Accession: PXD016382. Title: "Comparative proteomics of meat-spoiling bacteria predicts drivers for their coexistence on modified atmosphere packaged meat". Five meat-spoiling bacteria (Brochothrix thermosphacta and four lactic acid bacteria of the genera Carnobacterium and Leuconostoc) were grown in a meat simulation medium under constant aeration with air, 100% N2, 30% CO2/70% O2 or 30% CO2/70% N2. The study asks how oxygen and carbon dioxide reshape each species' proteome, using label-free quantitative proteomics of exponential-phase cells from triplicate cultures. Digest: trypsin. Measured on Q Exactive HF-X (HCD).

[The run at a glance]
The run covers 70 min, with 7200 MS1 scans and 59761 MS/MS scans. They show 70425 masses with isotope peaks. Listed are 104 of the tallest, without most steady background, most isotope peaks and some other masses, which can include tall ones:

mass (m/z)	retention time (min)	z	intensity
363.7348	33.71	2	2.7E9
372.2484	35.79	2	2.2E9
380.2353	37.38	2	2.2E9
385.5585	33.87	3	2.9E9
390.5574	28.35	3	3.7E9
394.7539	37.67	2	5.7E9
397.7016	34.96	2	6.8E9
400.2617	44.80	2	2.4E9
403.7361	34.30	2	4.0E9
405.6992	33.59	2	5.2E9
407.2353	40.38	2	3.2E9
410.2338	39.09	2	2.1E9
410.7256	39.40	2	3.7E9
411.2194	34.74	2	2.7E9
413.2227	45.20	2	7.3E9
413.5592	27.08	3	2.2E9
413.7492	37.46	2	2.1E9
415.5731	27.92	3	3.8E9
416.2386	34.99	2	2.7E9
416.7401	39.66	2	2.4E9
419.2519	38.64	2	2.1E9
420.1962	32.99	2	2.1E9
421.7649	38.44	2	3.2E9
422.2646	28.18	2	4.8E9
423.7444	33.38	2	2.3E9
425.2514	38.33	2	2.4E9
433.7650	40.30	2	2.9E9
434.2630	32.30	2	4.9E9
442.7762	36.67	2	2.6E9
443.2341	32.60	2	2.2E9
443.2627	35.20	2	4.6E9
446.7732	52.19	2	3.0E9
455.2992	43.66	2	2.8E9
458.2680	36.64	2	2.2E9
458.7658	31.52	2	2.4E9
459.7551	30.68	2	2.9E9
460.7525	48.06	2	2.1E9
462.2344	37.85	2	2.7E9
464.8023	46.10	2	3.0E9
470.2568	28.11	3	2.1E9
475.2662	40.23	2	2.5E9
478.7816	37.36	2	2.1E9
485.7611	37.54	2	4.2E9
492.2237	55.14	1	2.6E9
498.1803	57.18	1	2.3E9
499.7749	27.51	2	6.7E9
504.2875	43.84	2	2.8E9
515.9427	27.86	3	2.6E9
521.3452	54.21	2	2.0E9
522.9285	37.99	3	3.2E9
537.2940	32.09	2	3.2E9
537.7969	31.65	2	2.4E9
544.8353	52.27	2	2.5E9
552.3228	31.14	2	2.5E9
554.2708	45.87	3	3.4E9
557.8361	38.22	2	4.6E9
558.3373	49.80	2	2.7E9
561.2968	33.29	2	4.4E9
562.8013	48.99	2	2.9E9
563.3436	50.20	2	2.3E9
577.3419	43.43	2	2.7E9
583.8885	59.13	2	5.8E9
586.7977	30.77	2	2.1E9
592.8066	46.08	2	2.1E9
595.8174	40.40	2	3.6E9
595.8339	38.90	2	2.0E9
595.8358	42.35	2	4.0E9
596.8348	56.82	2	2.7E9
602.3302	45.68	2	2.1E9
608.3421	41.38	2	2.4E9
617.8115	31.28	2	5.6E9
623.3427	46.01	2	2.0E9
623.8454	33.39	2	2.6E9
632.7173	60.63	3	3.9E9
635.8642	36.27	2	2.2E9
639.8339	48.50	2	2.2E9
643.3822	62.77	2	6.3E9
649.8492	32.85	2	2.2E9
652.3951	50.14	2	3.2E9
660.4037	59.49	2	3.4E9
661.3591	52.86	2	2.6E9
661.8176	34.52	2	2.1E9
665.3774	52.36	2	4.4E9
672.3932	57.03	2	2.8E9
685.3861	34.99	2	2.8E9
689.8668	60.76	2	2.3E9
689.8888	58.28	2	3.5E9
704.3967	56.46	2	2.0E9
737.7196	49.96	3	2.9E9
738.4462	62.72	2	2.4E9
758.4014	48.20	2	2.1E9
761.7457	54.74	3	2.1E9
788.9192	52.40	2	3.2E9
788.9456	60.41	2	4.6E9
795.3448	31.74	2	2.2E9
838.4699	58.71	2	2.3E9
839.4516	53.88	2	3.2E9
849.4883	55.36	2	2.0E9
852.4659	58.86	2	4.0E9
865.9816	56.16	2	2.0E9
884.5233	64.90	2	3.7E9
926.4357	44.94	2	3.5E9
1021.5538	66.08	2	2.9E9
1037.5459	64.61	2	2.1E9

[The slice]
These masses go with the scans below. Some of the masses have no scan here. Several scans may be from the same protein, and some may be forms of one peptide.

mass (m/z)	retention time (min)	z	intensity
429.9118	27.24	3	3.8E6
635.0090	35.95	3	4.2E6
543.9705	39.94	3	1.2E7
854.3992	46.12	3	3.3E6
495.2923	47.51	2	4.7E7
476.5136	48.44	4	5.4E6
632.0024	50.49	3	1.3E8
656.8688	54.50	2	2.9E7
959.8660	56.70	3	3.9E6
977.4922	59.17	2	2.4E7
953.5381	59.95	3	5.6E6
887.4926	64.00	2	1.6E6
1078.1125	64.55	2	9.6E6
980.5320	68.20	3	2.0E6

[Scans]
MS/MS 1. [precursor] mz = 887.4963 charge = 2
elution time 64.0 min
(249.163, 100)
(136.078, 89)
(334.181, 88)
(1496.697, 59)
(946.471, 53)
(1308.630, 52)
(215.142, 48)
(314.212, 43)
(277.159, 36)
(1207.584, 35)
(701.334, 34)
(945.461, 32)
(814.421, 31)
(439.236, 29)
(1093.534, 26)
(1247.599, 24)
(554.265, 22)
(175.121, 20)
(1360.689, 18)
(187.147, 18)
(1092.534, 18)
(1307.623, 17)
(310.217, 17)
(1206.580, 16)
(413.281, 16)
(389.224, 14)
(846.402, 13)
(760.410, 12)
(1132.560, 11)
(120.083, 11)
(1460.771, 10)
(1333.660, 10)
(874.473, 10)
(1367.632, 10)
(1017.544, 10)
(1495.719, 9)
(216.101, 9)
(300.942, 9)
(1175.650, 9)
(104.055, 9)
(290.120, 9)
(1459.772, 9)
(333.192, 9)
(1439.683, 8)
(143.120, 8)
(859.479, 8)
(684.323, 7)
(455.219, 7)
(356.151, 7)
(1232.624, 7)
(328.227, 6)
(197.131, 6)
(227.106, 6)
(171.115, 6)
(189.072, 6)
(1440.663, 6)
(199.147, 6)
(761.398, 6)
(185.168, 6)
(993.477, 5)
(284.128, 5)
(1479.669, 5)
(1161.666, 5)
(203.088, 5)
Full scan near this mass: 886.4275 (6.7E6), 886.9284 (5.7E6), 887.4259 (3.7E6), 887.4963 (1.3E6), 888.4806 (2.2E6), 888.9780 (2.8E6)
Marked peaks:
* 175.121 = y(1)
* 333.192 = y(3)
* 760.410 = y(7)
* 859.479 = y(8)
* 1017.544 = y(10)
* 1247.599 = y(12)
* 1360.689 = y(13)
* 215.142 = b(2)
* 314.212 = b(3)
* 413.281 = b(4)
* 197.131 = b(2)-H2O
* 187.147 = a(2)
Candidates: {"TLVVIDDASVNAEISAR via the M+1 peak": "90%"}
Source protein: Large ribosomal subunit protein uL4 (rplD, A0A1D2KCZ3)

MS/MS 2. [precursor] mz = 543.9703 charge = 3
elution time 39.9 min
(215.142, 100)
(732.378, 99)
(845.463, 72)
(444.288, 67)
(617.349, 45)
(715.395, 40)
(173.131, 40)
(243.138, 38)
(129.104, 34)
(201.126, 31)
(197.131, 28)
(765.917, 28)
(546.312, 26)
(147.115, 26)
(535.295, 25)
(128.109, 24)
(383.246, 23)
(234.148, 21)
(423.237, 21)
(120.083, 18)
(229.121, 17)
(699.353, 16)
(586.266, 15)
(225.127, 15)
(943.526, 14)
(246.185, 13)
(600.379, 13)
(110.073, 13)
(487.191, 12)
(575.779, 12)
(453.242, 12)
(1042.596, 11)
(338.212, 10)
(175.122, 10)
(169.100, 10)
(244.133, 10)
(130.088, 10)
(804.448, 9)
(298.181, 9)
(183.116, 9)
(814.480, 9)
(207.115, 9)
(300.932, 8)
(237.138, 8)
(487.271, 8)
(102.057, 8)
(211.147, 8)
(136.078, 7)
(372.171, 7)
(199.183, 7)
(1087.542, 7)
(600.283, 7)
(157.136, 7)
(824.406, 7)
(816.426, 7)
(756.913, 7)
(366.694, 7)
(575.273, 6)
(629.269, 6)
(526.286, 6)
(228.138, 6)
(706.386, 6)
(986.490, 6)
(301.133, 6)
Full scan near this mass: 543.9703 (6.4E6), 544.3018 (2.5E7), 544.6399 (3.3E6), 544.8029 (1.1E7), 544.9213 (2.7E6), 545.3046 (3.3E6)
Marked peaks:
* 147.115 = y(1)
* 234.148 = y(2)
* 444.288 = y(4)
* 600.379 = y(6)
* 814.480 = y(8)
* 943.526 = y(9)
* 1042.596 = y(10)
* 765.917 = y(15)(2+)
* 201.126 = b(2)
* 816.426 = b(8)
* 1087.542 = b(11)
* 129.104 = y(1)-H2O
* 130.088 = y(1)-NH3
* 706.386 = y(14)-H2O(2+)
* 756.913 = y(15)-H2O(2+)
* 183.116 = b(2)-H2O
* 173.131 = a(2)
* 298.181 = PLS internal
* 102.057 = E immonium
Candidates: {"VTGSDKVEVN(deam)GVPLSK": "98%"}
Source protein: Pseudouridine synthase (rluB, A0A1D2LJ05)

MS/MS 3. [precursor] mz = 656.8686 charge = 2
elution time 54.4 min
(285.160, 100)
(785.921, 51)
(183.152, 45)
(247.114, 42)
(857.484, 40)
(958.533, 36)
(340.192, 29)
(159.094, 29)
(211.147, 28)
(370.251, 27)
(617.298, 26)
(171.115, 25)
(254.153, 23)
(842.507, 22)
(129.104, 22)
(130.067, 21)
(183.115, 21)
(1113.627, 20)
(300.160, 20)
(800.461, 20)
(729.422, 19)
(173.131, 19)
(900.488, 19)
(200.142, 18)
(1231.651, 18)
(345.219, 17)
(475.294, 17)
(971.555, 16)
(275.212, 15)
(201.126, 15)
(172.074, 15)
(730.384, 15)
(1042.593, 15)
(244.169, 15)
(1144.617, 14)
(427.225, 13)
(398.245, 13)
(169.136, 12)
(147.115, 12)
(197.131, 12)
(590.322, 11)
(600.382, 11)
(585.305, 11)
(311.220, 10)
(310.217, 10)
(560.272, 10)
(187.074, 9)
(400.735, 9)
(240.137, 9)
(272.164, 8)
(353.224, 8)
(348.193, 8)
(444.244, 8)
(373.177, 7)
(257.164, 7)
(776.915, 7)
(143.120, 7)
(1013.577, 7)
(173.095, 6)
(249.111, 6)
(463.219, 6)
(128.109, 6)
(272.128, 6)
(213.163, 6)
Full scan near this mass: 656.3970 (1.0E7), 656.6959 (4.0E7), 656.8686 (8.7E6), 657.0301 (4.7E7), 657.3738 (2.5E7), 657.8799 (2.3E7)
Marked peaks:
* 147.115 = y(1)
* 348.193 = y(4)
* 463.219 = y(5)
* 560.272 = y(6)
* 617.298 = y(7)
* 730.384 = y(8)
* 900.488 = y(10)
* 1013.577 = y(11)
* 187.074 = b(2)
* 300.160 = b(3)
* 129.104 = y(1)-H2O
* 272.164 = a(3)
Candidates: {"GEILGLLGPN(deam)GSGK": "90%"}
Source protein: ABC transporter ATP-binding protein (yhcH, A0A1D2JW17)

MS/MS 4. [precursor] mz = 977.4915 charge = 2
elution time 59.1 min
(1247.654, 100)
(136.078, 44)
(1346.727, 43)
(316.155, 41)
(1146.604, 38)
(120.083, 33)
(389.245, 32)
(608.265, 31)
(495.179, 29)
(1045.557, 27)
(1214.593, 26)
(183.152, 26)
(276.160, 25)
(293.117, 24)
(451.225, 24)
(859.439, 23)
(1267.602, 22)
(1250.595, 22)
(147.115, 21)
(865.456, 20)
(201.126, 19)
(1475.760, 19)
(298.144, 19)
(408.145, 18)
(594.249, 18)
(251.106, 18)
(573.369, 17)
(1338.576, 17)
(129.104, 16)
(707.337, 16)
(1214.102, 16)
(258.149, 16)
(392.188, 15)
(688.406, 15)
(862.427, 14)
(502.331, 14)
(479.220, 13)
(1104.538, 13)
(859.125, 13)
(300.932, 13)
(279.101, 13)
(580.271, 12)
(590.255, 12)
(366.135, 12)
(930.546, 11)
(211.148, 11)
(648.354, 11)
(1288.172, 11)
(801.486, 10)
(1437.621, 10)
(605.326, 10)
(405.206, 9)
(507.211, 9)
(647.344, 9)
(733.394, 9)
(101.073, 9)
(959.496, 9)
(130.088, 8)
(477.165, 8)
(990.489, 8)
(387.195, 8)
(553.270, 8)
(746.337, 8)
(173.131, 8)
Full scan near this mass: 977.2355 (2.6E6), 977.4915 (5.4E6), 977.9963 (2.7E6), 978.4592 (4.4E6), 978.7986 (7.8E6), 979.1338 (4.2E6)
Marked peaks:
* 147.115 = y(1)
* 276.160 = y(2)
* 389.245 = y(3)
* 502.331 = y(4)
* 573.369 = y(5)
* 801.486 = y(7)
* 1045.557 = y(9)
* 1146.604 = y(10)
* 1247.654 = y(11)
* 1346.727 = y(12)
* 1475.760 = y(13)
* 201.126 = b(2)
* 316.155 = b(3)
* 479.220 = b(4)
* 608.265 = b(5)
* 707.337 = b(6)
* 129.104 = y(1)-H2O
* 130.088 = y(1)-NH3
* 258.149 = y(2)-H2O
* 298.144 = b(3)-H2O
* 590.255 = b(5)-H2O
* 173.131 = a(2)
* 451.225 = a(4)
* 580.271 = a(5)
* 251.106 = DY-CO internal
* 279.101 = DY internal
* 293.117 = YE internal
* 366.135 = SDY internal
* 392.188 = YEV internal
* 408.145 = DYE internal
* 495.179 = SDYE internal
* 136.078 = Y immonium
Candidates: {"LSDYEVTTDELDAIIEK": "99%"}
Source protein: ABC transporter ATP-binding protein (yhcH, A0A1D2JW17)

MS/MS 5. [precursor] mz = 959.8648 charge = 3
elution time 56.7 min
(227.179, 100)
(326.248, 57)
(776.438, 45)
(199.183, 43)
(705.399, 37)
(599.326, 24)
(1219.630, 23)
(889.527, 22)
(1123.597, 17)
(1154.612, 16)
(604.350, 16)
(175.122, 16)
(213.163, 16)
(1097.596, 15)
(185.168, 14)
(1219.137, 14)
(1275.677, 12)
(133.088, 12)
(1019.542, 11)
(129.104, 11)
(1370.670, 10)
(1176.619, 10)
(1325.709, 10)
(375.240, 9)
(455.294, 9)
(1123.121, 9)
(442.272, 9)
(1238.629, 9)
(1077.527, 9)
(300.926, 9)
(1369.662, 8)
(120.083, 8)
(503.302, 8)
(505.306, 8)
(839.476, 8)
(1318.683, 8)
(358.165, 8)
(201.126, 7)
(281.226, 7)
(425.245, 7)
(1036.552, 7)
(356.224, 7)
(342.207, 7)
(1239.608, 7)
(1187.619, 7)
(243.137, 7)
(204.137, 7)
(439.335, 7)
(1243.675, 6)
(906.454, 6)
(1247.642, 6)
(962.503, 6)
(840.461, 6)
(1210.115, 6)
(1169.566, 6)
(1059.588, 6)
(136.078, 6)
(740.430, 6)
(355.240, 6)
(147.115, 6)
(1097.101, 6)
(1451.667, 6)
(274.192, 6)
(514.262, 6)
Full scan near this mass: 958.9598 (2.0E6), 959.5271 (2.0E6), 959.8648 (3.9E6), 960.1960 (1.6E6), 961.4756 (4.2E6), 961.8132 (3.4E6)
Marked peaks:
* 175.122 = y(1)
* 274.192 = y(2)
* 375.240 = y(3)
* 503.302 = y(4)
* 604.350 = y(5)
* 705.399 = y(6)
* 776.438 = y(7)
* 889.527 = y(8)
* 1036.552 = y(9)
* 1123.597 = y(10)
* 1238.629 = y(11)
* 962.503 = y(17)(2+)
* 1097.101 = y(20)(2+)
* 1154.612 = y(21)(2+)
* 1219.137 = y(22)(2+)
* 1275.677 = y(23)(2+)
* 227.179 = b(2)
* 326.248 = b(3)
* 439.335 = b(4)
* 740.430 = b(7)
* 1019.542 = y(9)-NH3
* 1059.588 = y(19)-H2O(2+)
* 1210.115 = y(22)-H2O(2+)
* 1243.675 = y(23)-CH4SO(2+)
* 199.183 = a(2)
* 185.168 = LV-CO internal
* 201.126 = SL internal
* 213.163 = LV internal
* 243.137 = LE internal
* 342.207 = VLE internal
* 358.165 = LEN(deam) internal
* 455.294 = LVLE internal
* 1097.596 = y(20)(2+) 13C
* 1219.630 = y(22)(2+) 13C
Candidates: {"LLVLEN(deam)GVIIKDESLDSM(ox)LATTQTVR via the M+2 peak": "90%"}
Source protein: ABC transporter ATP-binding protein (yhcH, A0A1D2JW17)

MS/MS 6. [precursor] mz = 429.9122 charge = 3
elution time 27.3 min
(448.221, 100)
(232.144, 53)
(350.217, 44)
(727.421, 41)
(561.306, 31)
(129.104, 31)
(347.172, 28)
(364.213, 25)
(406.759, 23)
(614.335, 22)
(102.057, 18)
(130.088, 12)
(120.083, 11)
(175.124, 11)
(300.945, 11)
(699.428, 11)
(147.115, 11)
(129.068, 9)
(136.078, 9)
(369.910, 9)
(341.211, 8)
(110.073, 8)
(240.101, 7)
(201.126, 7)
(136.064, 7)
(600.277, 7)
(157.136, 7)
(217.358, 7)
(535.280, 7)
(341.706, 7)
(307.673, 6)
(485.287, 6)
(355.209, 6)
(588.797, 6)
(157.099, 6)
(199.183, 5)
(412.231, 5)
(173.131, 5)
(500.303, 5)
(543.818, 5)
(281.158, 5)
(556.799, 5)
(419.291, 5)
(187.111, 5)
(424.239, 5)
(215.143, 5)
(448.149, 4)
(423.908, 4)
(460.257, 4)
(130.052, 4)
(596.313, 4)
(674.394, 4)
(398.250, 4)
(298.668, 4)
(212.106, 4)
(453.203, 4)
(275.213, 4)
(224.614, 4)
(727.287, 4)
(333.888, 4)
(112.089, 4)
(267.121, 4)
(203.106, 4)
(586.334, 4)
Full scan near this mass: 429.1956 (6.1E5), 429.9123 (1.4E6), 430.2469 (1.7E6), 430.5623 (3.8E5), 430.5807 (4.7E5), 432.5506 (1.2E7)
Marked peaks:
* 175.124 = y(1)
* 232.144 = y(2)
* 347.172 = y(3)
* 448.221 = y(4)
* 224.614 = y(4)(2+)
* 561.306 = y(5)
* 281.158 = y(5)(2+)
* 674.394 = y(6)
* 485.287 = b(4)
* 614.335 = b(5)
* 307.673 = b(5)(2+)
* 727.421 = b(6)
* 364.213 = b(6)(2+)
* 298.668 = b(5)-H2O(2+)
* 355.209 = b(6)-H2O(2+)
* 699.428 = a(6)
* 423.908 = prec-H2O(3+)
* 424.239 = prec-NH3(3+)
* 215.143 = IT internal
* 102.057 = E immonium
* 112.089 = R-NH3 immonium
Candidates: {"RKAEELITN(deam)GR": "99%"}
Source protein: Pseudouridine synthase (rluB, A0A1D2LJ05)

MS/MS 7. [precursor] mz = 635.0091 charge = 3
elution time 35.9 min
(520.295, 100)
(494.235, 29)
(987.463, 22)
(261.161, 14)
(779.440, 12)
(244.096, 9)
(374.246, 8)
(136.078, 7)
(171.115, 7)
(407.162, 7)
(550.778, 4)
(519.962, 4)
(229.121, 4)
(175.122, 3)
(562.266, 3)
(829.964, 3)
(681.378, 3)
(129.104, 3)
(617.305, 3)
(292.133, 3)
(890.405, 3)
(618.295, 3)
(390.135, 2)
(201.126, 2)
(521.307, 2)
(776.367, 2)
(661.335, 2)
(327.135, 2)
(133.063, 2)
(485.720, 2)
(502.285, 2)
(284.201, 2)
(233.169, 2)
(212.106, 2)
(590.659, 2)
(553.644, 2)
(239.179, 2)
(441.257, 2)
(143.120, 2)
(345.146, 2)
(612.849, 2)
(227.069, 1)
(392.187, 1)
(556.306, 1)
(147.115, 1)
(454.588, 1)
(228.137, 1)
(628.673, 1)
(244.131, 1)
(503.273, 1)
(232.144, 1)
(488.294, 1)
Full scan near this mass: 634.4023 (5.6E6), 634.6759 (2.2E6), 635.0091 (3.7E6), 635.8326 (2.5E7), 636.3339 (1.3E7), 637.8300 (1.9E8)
Marked peaks: no ion series assigned
Candidates: no confident match

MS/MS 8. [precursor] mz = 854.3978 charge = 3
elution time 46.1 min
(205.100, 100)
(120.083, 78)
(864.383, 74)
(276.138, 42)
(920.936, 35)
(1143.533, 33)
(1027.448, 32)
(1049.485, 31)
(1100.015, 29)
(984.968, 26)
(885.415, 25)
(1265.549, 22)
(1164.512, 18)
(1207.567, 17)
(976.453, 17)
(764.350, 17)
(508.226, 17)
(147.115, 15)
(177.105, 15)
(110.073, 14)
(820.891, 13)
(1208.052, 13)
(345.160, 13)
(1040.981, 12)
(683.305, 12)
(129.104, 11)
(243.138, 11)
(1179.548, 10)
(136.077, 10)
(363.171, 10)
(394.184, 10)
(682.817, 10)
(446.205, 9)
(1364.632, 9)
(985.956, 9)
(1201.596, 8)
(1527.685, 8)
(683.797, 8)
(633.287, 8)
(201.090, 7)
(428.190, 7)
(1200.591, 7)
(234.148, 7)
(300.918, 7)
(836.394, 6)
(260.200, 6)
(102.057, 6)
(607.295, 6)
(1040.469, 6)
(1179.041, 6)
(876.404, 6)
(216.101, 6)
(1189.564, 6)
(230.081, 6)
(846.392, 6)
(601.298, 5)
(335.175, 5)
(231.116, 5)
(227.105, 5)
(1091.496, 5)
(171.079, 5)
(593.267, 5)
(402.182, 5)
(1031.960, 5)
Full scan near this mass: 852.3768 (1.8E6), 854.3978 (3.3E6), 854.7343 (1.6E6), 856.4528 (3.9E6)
Marked peaks:
* 147.115 = y(1)
* 234.148 = y(2)
* 394.184 = y(3)
* 508.226 = y(4)
* 607.295 = y(5)
* 864.383 = y(7)
* 1027.448 = y(8)
* 1164.512 = y(9)
* 1265.549 = y(10)
* 633.287 = y(10)(2+)
* 1364.632 = y(11)
* 682.817 = y(11)(2+)
* 1527.685 = y(12)
* 764.350 = y(12)(2+)
* 820.891 = y(13)(2+)
* 885.415 = y(14)(2+)
* 920.936 = y(15)(2+)
* 984.968 = y(16)(2+)
* 1049.485 = y(17)(2+)
* 1100.015 = y(18)(2+)
* 1143.533 = y(19)(2+)
* 1179.041 = y(20)(2+)
* 1207.567 = y(21)(2+)
* 205.100 = b(2)
* 276.138 = b(3)
* 363.171 = b(4)
* 593.267 = b(6)
* 1208.052 = b(21)(2+)
* 129.104 = y(1)-H2O
* 876.404 = y(14)-H2O(2+)
* 976.453 = y(16)-NH3(2+)
* 1040.981 = y(17)-NH3(2+)
* 1091.496 = y(18)-NH3(2+)
* 345.160 = b(4)-H2O
* 446.205 = b(5)-H2O
* 1179.548 = b(11)-H2O
* 177.105 = a(2)
* 335.175 = a(4)
* 201.090 = AE internal
* 216.101 = GAS internal
* 243.138 = EL internal
* 402.182 = THY internal
* 102.057 = E immonium
* 110.073 = H immonium
* 120.083 = F immonium
* 136.077 = Y immonium
Candidates: {"FGASTEQAELYVTHYPC(cam)VNC(cam)SK": "99%"}
Source protein: ComE operon protein 2 (BTBSAS_110022, A0A291KHQ2)

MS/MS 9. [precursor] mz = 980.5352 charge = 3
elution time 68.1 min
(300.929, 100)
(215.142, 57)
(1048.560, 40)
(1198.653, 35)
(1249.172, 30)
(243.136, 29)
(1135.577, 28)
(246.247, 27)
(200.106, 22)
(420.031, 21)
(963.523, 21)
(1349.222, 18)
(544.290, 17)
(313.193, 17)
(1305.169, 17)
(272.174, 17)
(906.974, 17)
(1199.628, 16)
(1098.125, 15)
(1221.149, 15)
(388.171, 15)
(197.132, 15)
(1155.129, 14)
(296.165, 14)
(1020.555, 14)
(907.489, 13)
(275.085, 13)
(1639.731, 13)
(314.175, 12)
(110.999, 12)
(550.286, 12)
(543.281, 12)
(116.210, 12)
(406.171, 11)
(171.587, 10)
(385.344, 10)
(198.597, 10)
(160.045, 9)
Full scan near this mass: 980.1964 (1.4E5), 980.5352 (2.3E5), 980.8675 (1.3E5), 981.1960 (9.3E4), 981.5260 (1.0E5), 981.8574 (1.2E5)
Marked peaks:
* 906.974 = y(15)(2+)
* 963.523 = y(16)(2+)
* 1048.560 = y(18)(2+)
* 1155.129 = y(20)(2+)
* 1198.653 = y(21)(2+)
* 1249.172 = y(22)(2+)
* 243.136 = b(2)
* 314.175 = b(3)
* 543.281 = b(5)
* 296.165 = b(3)-H2O
* 215.142 = a(2)
* 544.290 = b(5) 13C
Candidates: {"ELAQTSNVGILISSHLLNEIEQIC(cam)TR via the M+1 peak": "90%"}
Source protein: ABC transporter ATP-binding protein (yhcH, A0A1D2JW17)

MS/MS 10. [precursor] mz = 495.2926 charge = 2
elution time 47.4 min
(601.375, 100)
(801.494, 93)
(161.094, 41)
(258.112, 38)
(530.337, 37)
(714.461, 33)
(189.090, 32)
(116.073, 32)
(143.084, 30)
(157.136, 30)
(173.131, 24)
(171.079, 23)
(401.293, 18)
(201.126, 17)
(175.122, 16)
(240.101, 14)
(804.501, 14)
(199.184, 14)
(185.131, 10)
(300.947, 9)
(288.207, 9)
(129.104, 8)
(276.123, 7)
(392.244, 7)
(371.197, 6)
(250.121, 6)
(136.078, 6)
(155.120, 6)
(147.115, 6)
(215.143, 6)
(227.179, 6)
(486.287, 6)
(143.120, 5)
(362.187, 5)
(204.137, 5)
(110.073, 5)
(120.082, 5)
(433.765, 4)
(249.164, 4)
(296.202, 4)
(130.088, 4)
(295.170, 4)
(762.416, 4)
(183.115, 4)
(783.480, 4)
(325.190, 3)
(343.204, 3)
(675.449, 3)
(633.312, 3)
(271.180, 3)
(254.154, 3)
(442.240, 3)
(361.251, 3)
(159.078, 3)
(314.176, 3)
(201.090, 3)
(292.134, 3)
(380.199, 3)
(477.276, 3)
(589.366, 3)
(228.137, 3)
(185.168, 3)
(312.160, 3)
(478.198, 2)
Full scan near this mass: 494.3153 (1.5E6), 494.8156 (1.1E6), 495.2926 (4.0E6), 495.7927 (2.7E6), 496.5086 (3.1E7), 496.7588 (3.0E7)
Marked peaks:
* 175.122 = y(1)
* 288.207 = y(2)
* 401.293 = y(3)
* 530.337 = y(4)
* 601.375 = y(5)
* 714.461 = y(6)
* 801.494 = y(7)
* 189.090 = b(2)
* 276.123 = b(3)
* 271.180 = y(2)-NH3
* 783.480 = y(7)-H2O
* 392.244 = y(7)-H2O(2+)
* 171.079 = b(2)-H2O
* 258.112 = b(3)-H2O
* 371.197 = b(4)-H2O
* 442.240 = b(5)-H2O
* 161.094 = a(2)
* 486.287 = prec-H2O(2+)
* 157.136 = LA-CO internal
* 173.131 = SL-CO internal
* 183.115 = SL-H2O internal
* 185.131 = LA internal
* 199.184 = II-CO internal
* 201.090 = AE internal
* 201.126 = SL internal
* 227.179 = II internal
* 314.176 = LAE internal
Candidates: {"STSLAEIIR": "99%"}
Source protein: ABC transporter ATP-binding protein (yhcH, A0A1D2JW17)

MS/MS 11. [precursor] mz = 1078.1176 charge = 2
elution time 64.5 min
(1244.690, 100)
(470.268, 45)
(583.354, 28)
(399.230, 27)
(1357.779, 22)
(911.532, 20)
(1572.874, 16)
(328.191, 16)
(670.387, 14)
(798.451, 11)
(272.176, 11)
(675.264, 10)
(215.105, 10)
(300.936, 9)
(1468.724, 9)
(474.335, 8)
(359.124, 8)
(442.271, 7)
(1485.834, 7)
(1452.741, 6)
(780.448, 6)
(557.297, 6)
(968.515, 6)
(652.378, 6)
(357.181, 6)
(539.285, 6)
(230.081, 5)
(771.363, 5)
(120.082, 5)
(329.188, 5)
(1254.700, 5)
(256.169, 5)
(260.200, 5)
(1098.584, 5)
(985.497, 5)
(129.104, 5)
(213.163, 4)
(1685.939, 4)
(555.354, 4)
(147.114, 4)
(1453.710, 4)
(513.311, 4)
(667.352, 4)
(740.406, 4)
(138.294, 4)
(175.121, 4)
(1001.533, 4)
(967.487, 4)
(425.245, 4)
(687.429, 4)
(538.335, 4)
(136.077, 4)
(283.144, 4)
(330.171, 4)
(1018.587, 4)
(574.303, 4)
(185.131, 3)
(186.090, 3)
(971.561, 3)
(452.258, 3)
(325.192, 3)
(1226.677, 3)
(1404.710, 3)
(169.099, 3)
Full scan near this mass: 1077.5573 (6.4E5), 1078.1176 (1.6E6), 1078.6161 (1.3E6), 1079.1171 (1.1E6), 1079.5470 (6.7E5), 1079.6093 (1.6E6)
Marked peaks:
* 147.114 = y(1)
* 260.200 = y(2)
* 474.335 = y(4)
* 1018.587 = y(9)
* 1244.690 = y(11)
* 1357.779 = y(12)
* 1485.834 = y(13)
* 1572.874 = y(14)
* 1685.939 = y(15)
* 215.105 = b(2)
* 328.191 = b(3)
* 399.230 = b(4)
* 470.268 = b(5)
* 583.354 = b(6)
* 670.387 = b(7)
* 798.451 = b(8)
* 911.532 = b(9)
* 129.104 = y(1)-H2O
* 1226.677 = y(11)-H2O
* 452.258 = b(5)-H2O
* 652.378 = b(7)-H2O
* 442.271 = a(5)
* 555.354 = a(6)
* 185.131 = LA internal
* 213.163 = VL internal
* 256.169 = LAA internal
* 329.188 = LSQ internal
Candidates: {"DVLAALSQLPETTENVTLIK": "99%"}
Source protein: ComE operon protein 2 (BTBSAS_110022, A0A291KHQ2)

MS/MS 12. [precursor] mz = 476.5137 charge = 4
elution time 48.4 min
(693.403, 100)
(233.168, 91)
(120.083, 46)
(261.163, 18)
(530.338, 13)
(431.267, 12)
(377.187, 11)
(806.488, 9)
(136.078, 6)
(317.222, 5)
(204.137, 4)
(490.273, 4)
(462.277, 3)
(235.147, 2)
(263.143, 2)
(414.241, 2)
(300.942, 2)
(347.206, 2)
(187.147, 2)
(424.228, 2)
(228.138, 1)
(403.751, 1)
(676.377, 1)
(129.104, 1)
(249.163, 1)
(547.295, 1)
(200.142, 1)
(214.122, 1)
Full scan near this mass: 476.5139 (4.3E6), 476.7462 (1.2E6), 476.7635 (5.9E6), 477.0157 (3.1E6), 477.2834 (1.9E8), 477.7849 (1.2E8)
Marked peaks:
* 187.147 = a(2)
Candidates: {"TLVNDNIDIITLEHHR": "60%"}
Source protein: ABC transporter ATP-binding protein (yhcH, A0A1D2JW17), if the peptide is right

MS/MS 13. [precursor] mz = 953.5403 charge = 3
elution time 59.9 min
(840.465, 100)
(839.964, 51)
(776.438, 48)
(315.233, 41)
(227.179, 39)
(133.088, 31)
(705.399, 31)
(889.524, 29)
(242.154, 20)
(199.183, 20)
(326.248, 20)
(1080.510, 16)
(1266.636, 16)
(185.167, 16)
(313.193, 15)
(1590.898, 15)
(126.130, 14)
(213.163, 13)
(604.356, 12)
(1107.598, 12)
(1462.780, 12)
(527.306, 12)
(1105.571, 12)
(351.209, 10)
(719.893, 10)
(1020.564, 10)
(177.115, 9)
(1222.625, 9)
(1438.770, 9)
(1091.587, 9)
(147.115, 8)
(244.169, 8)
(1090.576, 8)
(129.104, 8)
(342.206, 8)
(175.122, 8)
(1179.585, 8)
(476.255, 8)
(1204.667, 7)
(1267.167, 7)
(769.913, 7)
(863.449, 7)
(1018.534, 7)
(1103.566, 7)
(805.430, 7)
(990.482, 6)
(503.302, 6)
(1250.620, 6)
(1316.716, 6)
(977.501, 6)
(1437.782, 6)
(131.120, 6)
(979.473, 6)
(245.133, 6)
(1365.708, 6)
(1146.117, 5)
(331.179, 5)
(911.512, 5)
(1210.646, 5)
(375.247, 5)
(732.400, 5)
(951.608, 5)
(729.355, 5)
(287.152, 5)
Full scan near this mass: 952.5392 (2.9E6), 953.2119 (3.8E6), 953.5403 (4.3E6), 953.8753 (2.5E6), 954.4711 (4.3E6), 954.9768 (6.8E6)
Marked peaks:
* 175.122 = y(1)
* 503.302 = y(4)
* 604.356 = y(5)
* 705.399 = y(6)
* 776.438 = y(7)
* 889.524 = y(8)
* 1020.564 = y(9)
* 1107.598 = y(10)
* 1222.625 = y(11)
* 1146.117 = y(21)(2+)
* 1210.646 = y(22)(2+)
* 1316.716 = y(24)(2+)
* 227.179 = b(2)
* 326.248 = b(3)
* 951.608 = b(9)
* 1090.576 = y(10)-NH3
* 911.512 = b(17)-NH3(2+)
* 199.183 = a(2)
* 342.206 = VLE internal
* 1091.587 = y(10)-NH3 13C
Candidates: {"LLVLENGVIIKDESLDSMLATTQTVR": "90%"}
Source protein: ABC transporter ATP-binding protein (yhcH, A0A1D2JW17)
Probably mixed in: TLEEGQAVTFEVEDGQR, 2+, precursor 954.47. Ions: b(7) 729.355, y(9) 1080.510, y(10) 1179.585, y(11) 1250.620

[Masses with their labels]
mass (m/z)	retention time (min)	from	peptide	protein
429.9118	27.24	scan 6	RKAEELITN(deam)GR	rluB
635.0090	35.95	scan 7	unlabelled	-
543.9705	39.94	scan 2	VTGSDKVEVN(deam)GVPLSK	rluB
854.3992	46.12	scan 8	FGASTEQAELYVTHYPC(cam)VNC(cam)SK	ComE operon protein 2 (A0A291KHQ2)
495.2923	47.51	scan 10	STSLAEIIR	yhcH
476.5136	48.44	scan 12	TLVNDNIDIITLEHHR (uncertain)	yhcH, if the peptide is right
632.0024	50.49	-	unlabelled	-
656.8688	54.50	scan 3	GEILGLLGPN(deam)GSGK	yhcH
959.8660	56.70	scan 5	LLVLEN(deam)GVIIKDESLDSM(ox)LATTQTVR via the M+2 peak	yhcH
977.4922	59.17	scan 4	LSDYEVTTDELDAIIEK	yhcH
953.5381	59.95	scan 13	LLVLENGVIIKDESLDSMLATTQTVR	yhcH
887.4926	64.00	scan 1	TLVVIDDASVNAEISAR via the M+1 peak	rplD
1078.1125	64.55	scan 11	DVLAALSQLPETTENVTLIK	ComE operon protein 2 (A0A291KHQ2)
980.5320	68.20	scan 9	ELAQTSNVGILISSHLLNEIEQIC(cam)TR via the M+1 peak	yhcH

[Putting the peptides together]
- Scans 2 and 6: 2 peptides of Pseudouridine synthase (rluB, A0A1D2LJ05). These scans cover residues 17-27 and 42-57 of its 242 residues.
- Scans 3, 4, 5, 9, 10 and 13: 5 peptides of ABC transporter ATP-binding protein (yhcH, A0A1D2JW17). These scans cover residues 32-45, 106-122, 180-231 and 264-272 of its 305 residues. Scan 12 may belong here too.
- Scans 8 and 11: 2 peptides of ComE operon protein 2 (BTBSAS_110022, A0A291KHQ2). These scans cover residues 82-103 and 156-175 of its 181 residues.